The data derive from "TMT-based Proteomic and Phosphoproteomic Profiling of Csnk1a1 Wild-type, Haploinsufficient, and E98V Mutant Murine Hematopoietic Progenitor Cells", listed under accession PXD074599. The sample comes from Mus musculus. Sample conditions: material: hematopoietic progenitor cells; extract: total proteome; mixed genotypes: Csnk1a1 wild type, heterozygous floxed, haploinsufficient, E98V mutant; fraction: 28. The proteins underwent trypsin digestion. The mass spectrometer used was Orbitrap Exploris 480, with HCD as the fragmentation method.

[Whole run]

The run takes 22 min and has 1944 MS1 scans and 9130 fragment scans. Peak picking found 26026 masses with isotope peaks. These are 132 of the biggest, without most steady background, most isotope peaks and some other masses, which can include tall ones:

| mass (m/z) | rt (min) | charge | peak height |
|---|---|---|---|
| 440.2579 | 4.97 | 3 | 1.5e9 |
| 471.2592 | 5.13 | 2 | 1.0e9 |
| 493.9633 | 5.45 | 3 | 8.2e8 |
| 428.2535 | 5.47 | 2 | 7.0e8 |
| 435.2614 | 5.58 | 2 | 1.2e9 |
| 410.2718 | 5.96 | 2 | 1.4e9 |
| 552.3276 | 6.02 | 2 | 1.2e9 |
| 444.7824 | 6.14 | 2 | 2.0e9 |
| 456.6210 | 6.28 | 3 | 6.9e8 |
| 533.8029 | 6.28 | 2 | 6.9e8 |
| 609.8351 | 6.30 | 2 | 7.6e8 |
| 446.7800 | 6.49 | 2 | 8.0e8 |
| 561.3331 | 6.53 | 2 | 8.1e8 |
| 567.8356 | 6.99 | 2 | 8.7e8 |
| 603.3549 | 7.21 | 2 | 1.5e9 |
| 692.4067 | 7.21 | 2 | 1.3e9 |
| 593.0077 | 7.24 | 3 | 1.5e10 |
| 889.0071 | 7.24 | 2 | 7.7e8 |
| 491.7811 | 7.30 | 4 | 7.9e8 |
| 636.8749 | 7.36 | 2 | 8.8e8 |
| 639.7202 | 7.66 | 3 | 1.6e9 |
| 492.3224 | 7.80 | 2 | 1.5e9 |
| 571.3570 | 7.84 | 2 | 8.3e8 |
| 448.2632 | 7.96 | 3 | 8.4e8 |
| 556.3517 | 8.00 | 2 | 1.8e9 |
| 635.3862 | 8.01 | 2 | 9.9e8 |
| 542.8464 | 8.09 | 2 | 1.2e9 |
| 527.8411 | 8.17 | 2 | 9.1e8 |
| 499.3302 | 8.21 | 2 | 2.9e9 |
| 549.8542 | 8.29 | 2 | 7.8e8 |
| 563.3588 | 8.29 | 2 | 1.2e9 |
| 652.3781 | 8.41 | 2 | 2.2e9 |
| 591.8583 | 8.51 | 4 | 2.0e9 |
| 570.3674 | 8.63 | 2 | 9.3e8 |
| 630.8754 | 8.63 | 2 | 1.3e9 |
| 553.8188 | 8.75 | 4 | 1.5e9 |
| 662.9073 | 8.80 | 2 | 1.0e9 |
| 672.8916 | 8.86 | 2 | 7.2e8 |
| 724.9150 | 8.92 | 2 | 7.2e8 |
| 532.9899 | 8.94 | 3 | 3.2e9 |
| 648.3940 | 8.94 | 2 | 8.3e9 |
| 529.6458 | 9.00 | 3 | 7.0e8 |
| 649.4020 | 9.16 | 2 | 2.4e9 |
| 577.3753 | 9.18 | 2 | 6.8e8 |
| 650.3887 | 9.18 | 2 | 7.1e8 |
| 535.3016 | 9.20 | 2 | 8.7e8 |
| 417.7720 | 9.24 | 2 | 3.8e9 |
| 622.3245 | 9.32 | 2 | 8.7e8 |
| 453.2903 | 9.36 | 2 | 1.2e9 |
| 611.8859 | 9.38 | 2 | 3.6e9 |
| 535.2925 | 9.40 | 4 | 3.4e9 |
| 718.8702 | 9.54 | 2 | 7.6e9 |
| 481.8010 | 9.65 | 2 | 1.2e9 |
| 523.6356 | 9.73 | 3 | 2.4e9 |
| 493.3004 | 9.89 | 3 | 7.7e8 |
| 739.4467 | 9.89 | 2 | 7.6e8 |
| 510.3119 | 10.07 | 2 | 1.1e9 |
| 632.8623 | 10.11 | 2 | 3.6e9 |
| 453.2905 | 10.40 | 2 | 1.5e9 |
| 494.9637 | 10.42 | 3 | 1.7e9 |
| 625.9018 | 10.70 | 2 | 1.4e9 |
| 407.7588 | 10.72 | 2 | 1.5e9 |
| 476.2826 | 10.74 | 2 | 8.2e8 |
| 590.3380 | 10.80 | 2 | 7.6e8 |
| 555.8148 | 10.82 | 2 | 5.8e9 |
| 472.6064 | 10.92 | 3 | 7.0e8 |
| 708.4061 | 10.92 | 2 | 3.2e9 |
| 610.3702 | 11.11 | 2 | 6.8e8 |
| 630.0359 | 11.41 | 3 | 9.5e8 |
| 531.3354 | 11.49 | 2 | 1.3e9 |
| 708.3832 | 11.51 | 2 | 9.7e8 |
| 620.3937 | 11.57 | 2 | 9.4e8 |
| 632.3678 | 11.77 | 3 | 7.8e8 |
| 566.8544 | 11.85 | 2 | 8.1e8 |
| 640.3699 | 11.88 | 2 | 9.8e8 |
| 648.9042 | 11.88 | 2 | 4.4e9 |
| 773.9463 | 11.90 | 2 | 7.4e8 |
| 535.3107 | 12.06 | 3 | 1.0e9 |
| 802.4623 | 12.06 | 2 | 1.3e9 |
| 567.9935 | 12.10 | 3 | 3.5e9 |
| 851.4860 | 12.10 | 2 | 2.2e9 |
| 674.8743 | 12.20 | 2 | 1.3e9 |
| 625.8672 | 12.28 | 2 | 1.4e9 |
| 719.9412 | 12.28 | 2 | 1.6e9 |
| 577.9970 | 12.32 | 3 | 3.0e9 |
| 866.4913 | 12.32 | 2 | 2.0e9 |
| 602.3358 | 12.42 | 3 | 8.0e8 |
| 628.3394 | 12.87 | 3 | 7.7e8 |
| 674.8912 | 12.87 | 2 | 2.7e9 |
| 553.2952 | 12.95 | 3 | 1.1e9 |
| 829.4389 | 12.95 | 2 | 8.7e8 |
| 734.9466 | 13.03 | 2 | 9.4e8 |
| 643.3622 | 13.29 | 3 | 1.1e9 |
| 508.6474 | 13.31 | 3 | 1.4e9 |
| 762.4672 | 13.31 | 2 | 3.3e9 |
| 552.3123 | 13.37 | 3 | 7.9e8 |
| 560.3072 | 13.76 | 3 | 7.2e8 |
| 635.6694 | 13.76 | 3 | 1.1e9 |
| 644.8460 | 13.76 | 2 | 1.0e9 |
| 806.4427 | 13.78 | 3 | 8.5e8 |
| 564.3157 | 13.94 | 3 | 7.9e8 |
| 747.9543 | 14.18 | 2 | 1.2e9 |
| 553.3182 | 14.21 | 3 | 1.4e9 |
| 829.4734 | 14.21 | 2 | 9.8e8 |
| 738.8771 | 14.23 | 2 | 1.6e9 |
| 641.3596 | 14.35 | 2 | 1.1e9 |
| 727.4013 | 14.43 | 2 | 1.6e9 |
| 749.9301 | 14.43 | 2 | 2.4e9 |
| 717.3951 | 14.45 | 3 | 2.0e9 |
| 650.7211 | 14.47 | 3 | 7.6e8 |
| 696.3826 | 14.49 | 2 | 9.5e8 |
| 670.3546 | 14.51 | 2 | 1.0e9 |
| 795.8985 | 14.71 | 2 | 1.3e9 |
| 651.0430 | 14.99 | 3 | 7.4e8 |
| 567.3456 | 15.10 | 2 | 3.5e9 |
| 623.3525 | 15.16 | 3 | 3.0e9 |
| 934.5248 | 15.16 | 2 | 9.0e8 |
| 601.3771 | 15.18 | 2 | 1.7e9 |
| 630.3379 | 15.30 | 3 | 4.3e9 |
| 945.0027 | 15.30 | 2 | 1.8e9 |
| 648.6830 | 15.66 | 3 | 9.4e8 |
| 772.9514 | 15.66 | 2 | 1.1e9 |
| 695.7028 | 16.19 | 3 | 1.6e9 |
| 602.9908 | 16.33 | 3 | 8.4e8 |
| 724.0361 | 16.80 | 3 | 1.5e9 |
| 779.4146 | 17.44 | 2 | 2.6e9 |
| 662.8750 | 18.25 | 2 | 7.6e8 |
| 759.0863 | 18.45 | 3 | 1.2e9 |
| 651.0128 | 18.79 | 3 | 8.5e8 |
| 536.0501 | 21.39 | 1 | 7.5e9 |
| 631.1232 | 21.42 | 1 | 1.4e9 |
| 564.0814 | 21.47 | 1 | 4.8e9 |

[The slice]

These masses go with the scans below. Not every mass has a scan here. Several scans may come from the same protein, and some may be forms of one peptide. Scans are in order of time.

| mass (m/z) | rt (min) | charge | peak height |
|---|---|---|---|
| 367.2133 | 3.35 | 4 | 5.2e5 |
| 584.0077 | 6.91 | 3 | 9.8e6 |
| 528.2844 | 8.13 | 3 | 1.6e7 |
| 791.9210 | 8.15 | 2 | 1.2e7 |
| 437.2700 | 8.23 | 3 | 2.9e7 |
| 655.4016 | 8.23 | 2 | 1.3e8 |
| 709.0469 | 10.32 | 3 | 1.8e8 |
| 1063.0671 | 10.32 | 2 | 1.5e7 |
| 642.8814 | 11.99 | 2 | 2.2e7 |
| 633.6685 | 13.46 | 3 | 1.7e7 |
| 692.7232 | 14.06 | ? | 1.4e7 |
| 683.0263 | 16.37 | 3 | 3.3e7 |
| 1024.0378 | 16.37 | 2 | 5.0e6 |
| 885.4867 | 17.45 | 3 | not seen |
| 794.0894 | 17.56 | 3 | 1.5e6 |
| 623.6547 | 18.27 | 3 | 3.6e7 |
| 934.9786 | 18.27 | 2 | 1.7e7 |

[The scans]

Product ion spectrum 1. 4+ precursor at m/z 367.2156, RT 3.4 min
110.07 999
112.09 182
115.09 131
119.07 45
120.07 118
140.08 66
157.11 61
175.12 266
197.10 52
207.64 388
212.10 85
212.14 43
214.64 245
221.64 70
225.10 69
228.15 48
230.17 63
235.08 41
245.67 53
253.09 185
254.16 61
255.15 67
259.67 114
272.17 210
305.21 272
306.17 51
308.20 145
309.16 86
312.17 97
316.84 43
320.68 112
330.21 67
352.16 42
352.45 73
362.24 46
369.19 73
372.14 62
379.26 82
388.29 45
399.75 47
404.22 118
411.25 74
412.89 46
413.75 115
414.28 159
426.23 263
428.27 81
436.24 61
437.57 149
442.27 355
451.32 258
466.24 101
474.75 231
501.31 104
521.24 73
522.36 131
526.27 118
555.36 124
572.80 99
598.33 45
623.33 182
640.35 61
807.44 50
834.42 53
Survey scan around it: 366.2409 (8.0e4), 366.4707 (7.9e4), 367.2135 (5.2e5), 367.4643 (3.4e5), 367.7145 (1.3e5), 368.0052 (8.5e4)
Fragment ions: 175.12 [y1] | 272.17 [y2] | 428.27 [y3] | 214.64 [y3^2] | 640.35 [y5] | 320.68 [y5^2] | 426.23 [y7^2] | 474.75 [y8^2] | 316.84 [y8^3] | 362.24 [b1] | 259.67 [b2^2] | 308.20 [b3^2] | 413.75 [b5^2] | 157.11 [y1-H2O] | 254.16 [y2-H2O] | 255.15 [y2-NH3] | 411.25 [y3-NH3] | 526.27 [y4-NH3] | 623.33 [y5-NH3] | 312.17 [y5-NH3^2] | 369.19 [y6-NH3^2] | 834.42 [y7-NH3] | 466.24 [y8-NH3^2] | 501.31 [b2-NH3] | 309.16 [int(PPN)] | 521.24 [int(PPNPD)] | 112.09 [imm. R-NH3] | 305.21 [intact tag]
Ranked matches: {"[+304.2071]-GRPPNPDRPR": 0.90}
Protein: Bromodomain adjacent to zinc finger domain protein 2B (Baz2b, A2AUY4)

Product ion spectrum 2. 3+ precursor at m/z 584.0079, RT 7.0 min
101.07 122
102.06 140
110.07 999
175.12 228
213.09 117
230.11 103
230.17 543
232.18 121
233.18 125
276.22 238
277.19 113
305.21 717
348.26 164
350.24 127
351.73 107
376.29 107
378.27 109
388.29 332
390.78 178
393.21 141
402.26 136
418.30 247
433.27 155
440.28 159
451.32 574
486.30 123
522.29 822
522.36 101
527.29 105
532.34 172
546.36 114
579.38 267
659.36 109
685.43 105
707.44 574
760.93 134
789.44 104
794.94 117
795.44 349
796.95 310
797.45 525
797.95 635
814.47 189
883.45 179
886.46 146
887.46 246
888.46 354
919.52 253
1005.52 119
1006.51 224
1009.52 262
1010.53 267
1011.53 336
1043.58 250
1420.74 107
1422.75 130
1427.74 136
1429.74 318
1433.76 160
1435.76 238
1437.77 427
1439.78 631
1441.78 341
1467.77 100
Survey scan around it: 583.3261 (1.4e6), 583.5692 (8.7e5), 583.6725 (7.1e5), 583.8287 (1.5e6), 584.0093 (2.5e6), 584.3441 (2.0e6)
Fragment ions: 451.32 [y1] | 522.36 [y2] | 579.38 [y3] | 707.44 [y5] | 919.52 [y7] | 418.30 [b1] | 546.36 [b2] | 351.73 [b3^2] | 1043.58 [b6] | 522.29 [b6^2] | 685.43 [b3-NH3] | 814.47 [b4-NH3] | 101.07 [imm. Q] | 102.06 [imm. E] | 305.21 [intact tag]
Ranked matches: {"[+304.2071]-LQREPDGAGAK[+304.2071]": 0.99}
Protein: Diacylglycerol kinase zeta (Dgkz, Q80UP3)

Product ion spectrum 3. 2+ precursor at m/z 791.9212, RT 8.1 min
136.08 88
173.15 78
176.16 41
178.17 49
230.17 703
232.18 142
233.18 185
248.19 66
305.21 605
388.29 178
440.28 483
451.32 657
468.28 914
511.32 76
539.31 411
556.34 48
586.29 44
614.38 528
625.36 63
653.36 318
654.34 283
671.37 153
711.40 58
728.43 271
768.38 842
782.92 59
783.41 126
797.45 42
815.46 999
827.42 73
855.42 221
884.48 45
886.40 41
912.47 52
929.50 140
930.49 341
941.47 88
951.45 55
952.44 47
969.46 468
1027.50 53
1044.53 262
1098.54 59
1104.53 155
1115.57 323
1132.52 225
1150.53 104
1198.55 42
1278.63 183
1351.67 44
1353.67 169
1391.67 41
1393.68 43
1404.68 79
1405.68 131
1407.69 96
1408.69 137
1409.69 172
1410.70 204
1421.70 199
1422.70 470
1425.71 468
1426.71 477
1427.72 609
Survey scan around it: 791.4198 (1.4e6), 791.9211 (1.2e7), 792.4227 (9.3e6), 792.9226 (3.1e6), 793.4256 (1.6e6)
Fragment ions: 451.32 [y1] | 614.38 [y2] | 728.43 [y3] | 815.46 [y4] | 930.49 [y5] | 1044.53 [y6] | 1115.57 [y7] | 468.28 [b1] | 539.31 [b2] | 653.36 [b3] | 768.38 [b4] | 855.42 [b5] | 969.46 [b6] | 1132.52 [b7] | 711.40 [y3-NH3] | 797.45 [y4-H2O] | 912.47 [y5-H2O] | 1027.50 [y6-NH3] | 1098.54 [y7-NH3] | 951.45 [b6-H2O] | 952.44 [b6-NH3] | 440.28 [a1] | 511.32 [a2] | 625.36 [a3] | 827.42 [a5] | 941.47 [a6] | 1104.53 [a7] | 782.92 [precursor-H2O^2] | 783.41 [precursor-NH3^2] | 136.08 [imm. Y] | 305.21 [intact tag]
Ranked matches: {"[+304.2071]-YANN[+0.9840]SNYK[+304.2071]": 0.90, "[+304.2071]-YAN[+0.9840]NSNYK[+304.2071]": 0.05}
These differ only in where the modification sits.
Protein: Protein mago nashi homolog 2 (Magohb, Q9CQL1) (or a close relative)

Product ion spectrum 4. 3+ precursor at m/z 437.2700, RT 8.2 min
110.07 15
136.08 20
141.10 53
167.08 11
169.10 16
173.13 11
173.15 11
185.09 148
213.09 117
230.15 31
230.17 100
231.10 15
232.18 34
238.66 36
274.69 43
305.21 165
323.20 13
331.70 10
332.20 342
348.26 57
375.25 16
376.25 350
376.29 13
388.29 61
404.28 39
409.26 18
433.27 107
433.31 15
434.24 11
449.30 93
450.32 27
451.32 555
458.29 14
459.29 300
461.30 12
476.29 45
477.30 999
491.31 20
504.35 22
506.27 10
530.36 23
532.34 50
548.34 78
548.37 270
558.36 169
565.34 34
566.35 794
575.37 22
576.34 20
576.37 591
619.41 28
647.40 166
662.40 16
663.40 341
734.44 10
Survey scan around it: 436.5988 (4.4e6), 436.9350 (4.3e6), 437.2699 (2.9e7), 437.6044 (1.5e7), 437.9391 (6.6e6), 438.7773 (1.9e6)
Fragment ions: 451.32 [y1] | 566.35 [y2] | 663.40 [y3] | 332.20 [y3^2] | 734.44 [y4] | 376.25 [b1] | 477.30 [b2] | 576.37 [b3] | 647.40 [b4] | 433.31 [y1-H2O] | 548.34 [y2-H2O] | 323.20 [y3-H2O^2] | 459.29 [b2-H2O] | 558.36 [b3-H2O] | 348.26 [a1] | 449.30 [a2] | 548.37 [a3] | 619.41 [a4] | 141.10 [int(AP-CO)] | 169.10 [int(AP)] | 185.09 [int(PD-CO)] | 213.09 [int(PD)] | 305.21 [intact tag]
Ranked matches: {"[+304.2071]-ATVAPDK[+304.2071]": 0.98}
Protein: Bifunctional glutamate/proline--tRNA ligase (Eprs1, Q8CGC7)

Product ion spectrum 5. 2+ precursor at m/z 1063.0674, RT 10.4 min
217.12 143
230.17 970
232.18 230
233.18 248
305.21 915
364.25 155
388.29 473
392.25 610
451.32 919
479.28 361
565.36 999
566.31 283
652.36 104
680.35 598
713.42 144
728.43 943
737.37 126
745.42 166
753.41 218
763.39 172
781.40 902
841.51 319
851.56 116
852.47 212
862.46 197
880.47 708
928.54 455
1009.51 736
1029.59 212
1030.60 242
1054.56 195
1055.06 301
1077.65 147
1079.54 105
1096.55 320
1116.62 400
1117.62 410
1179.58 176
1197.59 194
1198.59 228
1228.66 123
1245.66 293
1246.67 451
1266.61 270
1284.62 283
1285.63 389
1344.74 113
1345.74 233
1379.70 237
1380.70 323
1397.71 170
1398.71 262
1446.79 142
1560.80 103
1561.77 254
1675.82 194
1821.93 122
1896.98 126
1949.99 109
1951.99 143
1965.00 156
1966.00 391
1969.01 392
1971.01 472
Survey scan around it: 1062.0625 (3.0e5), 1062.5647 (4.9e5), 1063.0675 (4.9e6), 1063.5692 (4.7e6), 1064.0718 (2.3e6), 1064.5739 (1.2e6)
Fragment ions: 451.32 [y1] | 565.36 [y2] | 728.43 [y3] | 841.51 [y4] | 928.54 [y5] | 1029.59 [y6] | 1116.62 [y7] | 1245.66 [y8] | 1344.74 [y9] | 392.25 [b1] | 479.28 [b2] | 566.31 [b3] | 680.35 [b4] | 781.40 [b5] | 880.47 [b6] | 1009.51 [b7] | 1096.55 [b8] | 1197.59 [b9] | 1284.62 [b10] | 1397.71 [b11] | 763.39 [b5-H2O] | 862.46 [b6-H2O] | 1179.58 [b9-H2O] | 1266.61 [b10-H2O] | 1379.70 [b11-H2O] | 364.25 [a1] | 652.36 [a4] | 753.41 [a5] | 852.47 [a6] | 305.21 [intact tag] | 1030.60 [y6 iso1] | 1117.62 [y7 iso1] | 1198.59 [b9 iso1] | 1285.63 [b10 iso1] | 1380.70 [b11-H2O iso1] | 1398.71 [b11 iso1]
Ranked matches: {"[+304.2071]-SSSNTVESTSLYNK[+304.2071]": 0.99}
Protein: Bifunctional glutamate/proline--tRNA ligase (Eprs1, Q8CGC7)

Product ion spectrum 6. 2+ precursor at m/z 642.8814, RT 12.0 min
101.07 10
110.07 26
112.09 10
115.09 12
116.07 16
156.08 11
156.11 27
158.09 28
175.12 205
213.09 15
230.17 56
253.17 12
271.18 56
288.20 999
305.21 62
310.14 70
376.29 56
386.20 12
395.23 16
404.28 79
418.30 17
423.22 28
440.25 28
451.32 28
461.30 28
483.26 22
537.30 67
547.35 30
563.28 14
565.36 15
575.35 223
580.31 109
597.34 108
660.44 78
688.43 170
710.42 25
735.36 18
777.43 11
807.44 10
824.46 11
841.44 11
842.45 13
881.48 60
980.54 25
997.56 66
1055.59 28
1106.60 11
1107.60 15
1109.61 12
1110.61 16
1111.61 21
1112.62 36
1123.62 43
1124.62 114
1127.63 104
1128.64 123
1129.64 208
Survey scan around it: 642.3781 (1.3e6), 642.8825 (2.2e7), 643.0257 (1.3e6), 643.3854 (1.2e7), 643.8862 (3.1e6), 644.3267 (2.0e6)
Fragment ions: 175.12 [y1] | 288.20 [y2] | 597.34 [y5] | 710.42 [y6] | 824.46 [y7] | 881.48 [y8] | 404.28 [b1] | 461.30 [b2] | 575.35 [b3] | 688.43 [b4] | 997.56 [b7] | 158.09 [y1-NH3] | 271.18 [y2-NH3] | 386.20 [y3-NH3] | 483.26 [y4-NH3] | 580.31 [y5-NH3] | 807.44 [y7-NH3] | 980.54 [b7-NH3] | 376.29 [a1] | 547.35 [a3] | 660.44 [a4] | 213.09 [int(PD)] | 310.14 [int(PPD)] | 423.22 [int(LPPD)] | 112.09 [imm. R-NH3] | 305.21 [intact tag]
Ranked matches: {"[+304.2071]-VGNLPPDIR": 0.99}
Protein: Serine/arginine-rich splicing factor 1 (Srsf1, Q6PDM2)

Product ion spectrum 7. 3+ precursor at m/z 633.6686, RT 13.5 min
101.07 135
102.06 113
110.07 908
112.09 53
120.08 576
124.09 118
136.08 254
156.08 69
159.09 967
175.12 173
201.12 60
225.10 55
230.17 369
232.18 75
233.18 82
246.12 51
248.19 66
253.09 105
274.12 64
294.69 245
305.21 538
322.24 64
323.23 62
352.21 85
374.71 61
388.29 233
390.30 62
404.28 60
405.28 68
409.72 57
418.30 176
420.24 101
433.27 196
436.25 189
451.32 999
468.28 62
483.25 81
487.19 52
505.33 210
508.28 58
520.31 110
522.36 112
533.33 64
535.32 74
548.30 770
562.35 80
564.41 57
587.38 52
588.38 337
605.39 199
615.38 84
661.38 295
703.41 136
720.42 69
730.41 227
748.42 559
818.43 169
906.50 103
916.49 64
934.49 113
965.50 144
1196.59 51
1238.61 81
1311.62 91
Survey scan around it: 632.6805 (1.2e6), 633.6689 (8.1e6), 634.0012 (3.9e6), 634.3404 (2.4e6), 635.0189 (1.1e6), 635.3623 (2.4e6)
Fragment ions: 451.32 [y1] | 588.38 [y2] | 294.69 [y2^2] | 703.41 [y3] | 352.21 [y3^2] | 818.43 [y4] | 409.72 [y4^2] | 965.50 [y5] | 483.25 [y5^2] | 1238.61 [y7] | 433.27 [b1] | 548.30 [b2] | 661.38 [b3] | 748.42 [b4] | 934.49 [b5] | 1196.59 [b7] | 1311.62 [b8] | 730.41 [b4-H2O] | 916.49 [b5-H2O] | 405.28 [a1] | 520.31 [a2] | 720.42 [a4] | 906.50 [a5] | 201.12 [int(IS)] | 225.10 [int(DH-CO)] | 246.12 [int(SW-CO)] | 253.09 [int(DH)] | 274.12 [int(SW)] | 101.07 [imm. Q] | 110.07 [imm. H] | 120.08 [imm. F] | 159.09 [imm. W] | 305.21 [intact tag]
Ranked matches: {"[+304.2071]-QDISWFDDHK[+304.2071]": 0.99}
Protein: ATP-dependent translocase ABCB1 (Abcb1b, P06795)

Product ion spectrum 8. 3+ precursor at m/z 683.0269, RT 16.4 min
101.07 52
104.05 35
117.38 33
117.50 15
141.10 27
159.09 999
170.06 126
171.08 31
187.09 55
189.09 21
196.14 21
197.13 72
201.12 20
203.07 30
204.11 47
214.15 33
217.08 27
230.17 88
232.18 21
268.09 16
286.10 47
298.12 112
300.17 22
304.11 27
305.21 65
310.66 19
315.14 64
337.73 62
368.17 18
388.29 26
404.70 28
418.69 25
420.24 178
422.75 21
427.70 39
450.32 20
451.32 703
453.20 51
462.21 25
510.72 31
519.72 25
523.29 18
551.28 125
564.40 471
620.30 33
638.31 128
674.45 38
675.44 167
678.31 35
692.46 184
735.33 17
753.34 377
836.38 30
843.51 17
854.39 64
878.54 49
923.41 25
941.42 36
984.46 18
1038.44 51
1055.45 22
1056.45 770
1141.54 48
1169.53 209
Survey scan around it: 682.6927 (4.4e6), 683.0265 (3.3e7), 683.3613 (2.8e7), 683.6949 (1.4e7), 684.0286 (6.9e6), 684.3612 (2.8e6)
Fragment ions: 451.32 [y1] | 564.40 [y2] | 692.46 [y3] | 878.54 [y4] | 420.24 [b1] | 551.28 [b2] | 638.31 [b3] | 753.34 [b4] | 854.39 [b5] | 941.42 [b6] | 1056.45 [b7] | 1169.53 [b8] | 674.45 [y3-H2O] | 675.44 [y3-NH3] | 620.30 [b3-H2O] | 735.33 [b4-H2O] | 836.38 [b5-H2O] | 923.41 [b6-H2O] | 1038.44 [b7-H2O] | 523.29 [a2] | 1141.54 [a8] | 171.08 [int(TS-H2O)] | 189.09 [int(TS)] | 203.07 [int(SD)] | 217.08 [int(DT)] | 286.10 [int(SDT-H2O)] | 300.17 [int(LW)] | 304.11 [int(SDT)] | 315.14 [int(WQ)] | 101.07 [imm. Q] | 104.05 [imm. M] | 159.09 [imm. W] | 305.21 [intact tag]
Ranked matches: {"[+304.2071]-DMSDTSDLWQIK[+304.2071]": 0.99}
Protein: Anaphase-promoting complex subunit 1 (Anapc1, P53995)

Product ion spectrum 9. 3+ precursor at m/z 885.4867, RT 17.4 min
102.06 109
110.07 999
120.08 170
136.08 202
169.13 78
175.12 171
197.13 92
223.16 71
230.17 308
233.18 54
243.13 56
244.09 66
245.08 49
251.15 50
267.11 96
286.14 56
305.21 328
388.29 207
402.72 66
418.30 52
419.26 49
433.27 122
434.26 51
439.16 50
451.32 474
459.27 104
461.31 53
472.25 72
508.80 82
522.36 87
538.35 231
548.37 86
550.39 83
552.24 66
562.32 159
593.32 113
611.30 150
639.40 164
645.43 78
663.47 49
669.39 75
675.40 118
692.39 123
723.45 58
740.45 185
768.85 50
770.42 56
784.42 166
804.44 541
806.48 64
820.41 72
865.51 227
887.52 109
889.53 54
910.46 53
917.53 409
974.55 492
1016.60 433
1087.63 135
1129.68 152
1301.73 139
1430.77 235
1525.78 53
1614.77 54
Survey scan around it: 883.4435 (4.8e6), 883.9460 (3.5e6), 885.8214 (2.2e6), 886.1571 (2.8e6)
Fragment ions: 451.32 [y1] | 538.35 [y2] | 639.40 [y3] | 740.45 [y4] | 887.52 [y5] | 974.55 [y6] | 1087.63 [y7] | 1525.78 [y11] | 433.27 [b1] | 562.32 [b2] | 675.40 [b3] | 804.44 [b4] | 917.53 [b5] | 1016.60 [b6] | 1129.68 [b7] | 1301.73 [b9] | 1430.77 [b10] | 784.42 [b11^2] | 889.53 [a5] | 223.16 [int(HI-CO)] | 243.13 [int(EL)] | 245.08 [int(DE)] | 251.15 [int(HI)] | 267.11 [int(EH)] | 286.14 [int(IGD)] | 439.16 [int(GDEH)] | 102.06 [imm. E] | 110.07 [imm. H] | 120.08 [imm. F] | 305.21 [intact tag]
Ranked matches: {"[+304.2071]-QELEIVIGDEHISFTTSK[+304.2071]": 0.99}
Protein: Protein mago nashi homolog 2 (Magohb, Q9CQL1) (or a close relative)

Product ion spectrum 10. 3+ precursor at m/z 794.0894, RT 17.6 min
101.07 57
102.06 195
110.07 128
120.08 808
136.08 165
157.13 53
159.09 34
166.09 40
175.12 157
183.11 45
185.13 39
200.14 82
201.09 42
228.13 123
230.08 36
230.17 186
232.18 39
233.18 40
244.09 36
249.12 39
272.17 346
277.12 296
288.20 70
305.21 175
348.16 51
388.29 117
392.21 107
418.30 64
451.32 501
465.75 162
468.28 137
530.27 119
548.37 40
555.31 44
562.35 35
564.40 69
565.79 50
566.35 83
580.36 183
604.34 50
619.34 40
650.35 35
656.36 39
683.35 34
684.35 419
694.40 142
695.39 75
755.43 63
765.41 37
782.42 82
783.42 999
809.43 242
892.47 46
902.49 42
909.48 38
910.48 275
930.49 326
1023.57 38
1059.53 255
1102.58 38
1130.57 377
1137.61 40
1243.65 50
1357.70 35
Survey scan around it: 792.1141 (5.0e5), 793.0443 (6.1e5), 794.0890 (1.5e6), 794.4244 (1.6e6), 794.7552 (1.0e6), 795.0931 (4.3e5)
Fragment ions: 451.32 [y1] | 580.36 [y2] | 694.40 [y3] | 809.43 [y4] | 910.48 [y5] | 1023.57 [y6] | 1137.61 [y7] | 468.28 [b1] | 555.31 [b2] | 684.35 [b3] | 783.42 [b4] | 930.49 [b5] | 1059.53 [b6] | 1130.57 [b7] | 1243.65 [b8] | 1357.70 [b9] | 562.35 [y2-H2O] | 892.47 [y5-H2O] | 765.41 [b4-H2O] | 656.36 [a3] | 755.43 [a4] | 902.49 [a5] | 1102.58 [a7] | 157.13 [int(AI-CO)] | 185.13 [int(AI)] | 200.14 [int(IN-CO)] | 201.09 [int(EA)] | 228.13 [int(IN)] | 230.08 [int(N[+0.9840]N)] | 244.09 [int(NE)] | 249.12 [int(FE-CO)] | 277.12 [int(FE)] | 348.16 [int(FEA)] | 102.06 [imm. E] | 120.08 [imm. F] | 136.08 [imm. Y] | 305.21 [intact tag]
Ranked matches: {"[+304.2071]-YSEVFEAINITN[+0.9840]NEK[+304.2071]": 0.60, "[+304.2071]-YSEVFEAINITNN[+0.9840]EK[+304.2071]": 0.40}
These differ only in where the modification sits.
Protein: Casein kinase II subunit alpha (Csnk2a1, Q60737)

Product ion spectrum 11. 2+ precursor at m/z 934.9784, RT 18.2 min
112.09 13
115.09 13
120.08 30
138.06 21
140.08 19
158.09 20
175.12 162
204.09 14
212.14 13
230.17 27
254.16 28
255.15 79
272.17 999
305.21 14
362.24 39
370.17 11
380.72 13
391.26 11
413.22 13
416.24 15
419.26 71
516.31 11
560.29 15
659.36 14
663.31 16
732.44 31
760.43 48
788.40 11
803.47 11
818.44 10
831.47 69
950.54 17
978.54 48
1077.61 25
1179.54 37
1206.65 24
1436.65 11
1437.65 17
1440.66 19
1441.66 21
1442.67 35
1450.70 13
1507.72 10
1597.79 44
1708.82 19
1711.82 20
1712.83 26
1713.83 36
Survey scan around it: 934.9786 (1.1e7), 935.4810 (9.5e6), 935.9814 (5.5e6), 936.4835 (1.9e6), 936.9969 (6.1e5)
Fragment ions: 175.12 [y1] | 272.17 [y2] | 663.31 [y5] | 1450.70 [y12] | 1507.72 [y13] | 362.24 [b1] | 419.26 [b2] | 516.31 [b3] | 760.43 [b5] | 831.47 [b6] | 978.54 [b7] | 1077.61 [b8] | 1206.65 [b9] | 1597.79 [b12] | 158.09 [y1-NH3] | 254.16 [y2-H2O] | 255.15 [y2-NH3] | 370.17 [y3-NH3] | 391.26 [a2] | 732.44 [a5] | 803.47 [a6] | 950.54 [a7] | 413.22 [int(PPFA)] | 560.29 [int(PPFAF)] | 659.36 [int(PPFAFV)] | 112.09 [imm. R-NH3] | 120.08 [imm. F] | 305.21 [intact tag]
Ranked matches: {"[+304.2071]-GGPPFAFVEFEDPR": 0.99}
Protein: Serine/arginine-rich splicing factor 1 (Srsf1, Q6PDM2)

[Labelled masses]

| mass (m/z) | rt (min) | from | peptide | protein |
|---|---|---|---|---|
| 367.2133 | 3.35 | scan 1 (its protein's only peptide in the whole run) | [+304.2071]-GRPPNPDRPR | Baz2b (rests on one peptide) |
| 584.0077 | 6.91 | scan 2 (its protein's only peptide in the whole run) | [+304.2071]-LQREPDGAGAK[+304.2071] | Dgkz (rests on one peptide) |
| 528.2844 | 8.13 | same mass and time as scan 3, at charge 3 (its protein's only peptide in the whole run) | [+304.2071]-YANN[+0.9840]SNYK[+304.2071] (site uncertain) | Magohb (or a close relative) (rests on one peptide) |
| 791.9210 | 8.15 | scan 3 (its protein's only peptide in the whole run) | [+304.2071]-YANN[+0.9840]SNYK[+304.2071] (site uncertain) | Magohb (or a close relative) (rests on one peptide) |
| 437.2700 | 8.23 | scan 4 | [+304.2071]-ATVAPDK[+304.2071] | Eprs1 |
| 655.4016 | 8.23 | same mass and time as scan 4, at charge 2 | [+304.2071]-ATVAPDK[+304.2071] | Eprs1 |
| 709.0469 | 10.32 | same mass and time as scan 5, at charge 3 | [+304.2071]-SSSNTVESTSLYNK[+304.2071] | Eprs1 |
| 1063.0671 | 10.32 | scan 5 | [+304.2071]-SSSNTVESTSLYNK[+304.2071] | Eprs1 |
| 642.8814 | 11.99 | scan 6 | [+304.2071]-VGNLPPDIR | Srsf1 |
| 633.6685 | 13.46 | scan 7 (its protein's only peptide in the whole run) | [+304.2071]-QDISWFDDHK[+304.2071] | Abcb1b (rests on one peptide) |
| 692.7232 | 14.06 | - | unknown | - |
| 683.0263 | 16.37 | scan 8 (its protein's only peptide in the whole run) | [+304.2071]-DMSDTSDLWQIK[+304.2071] | Anapc1 (rests on one peptide) |
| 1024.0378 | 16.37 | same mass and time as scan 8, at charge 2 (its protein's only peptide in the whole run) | [+304.2071]-DMSDTSDLWQIK[+304.2071] | Anapc1 (rests on one peptide) |
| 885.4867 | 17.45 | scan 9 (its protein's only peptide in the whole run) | [+304.2071]-QELEIVIGDEHISFTTSK[+304.2071] | Magohb (or a close relative) (rests on one peptide) |
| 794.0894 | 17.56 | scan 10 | [+304.2071]-YSEVFEAINITN[+0.9840]NEK[+304.2071] (site uncertain) | Csnk2a1 |
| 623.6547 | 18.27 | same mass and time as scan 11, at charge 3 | [+304.2071]-GGPPFAFVEFEDPR | Srsf1 |
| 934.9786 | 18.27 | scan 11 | [+304.2071]-GGPPFAFVEFEDPR | Srsf1 |

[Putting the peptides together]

- Scans 3 and 9: 2 peptides of Protein mago nashi homolog 2 (Magohb, Q9CQL1). These scans cover residues 34-41 and 86-103 of its 146 residues. Each could also come from a close relative.
- Scans 4 and 5: 2 peptides of Bifunctional glutamate/proline--tRNA ligase (Eprs1, Q8CGC7). These scans cover residues 174-180 and 816-829 of its 1512 residues.
- Scans 6 and 11: 2 peptides of Serine/arginine-rich splicing factor 1 (Srsf1, Q6PDM2). These scans cover residues 20-28 and 52-65 of its 248 residues.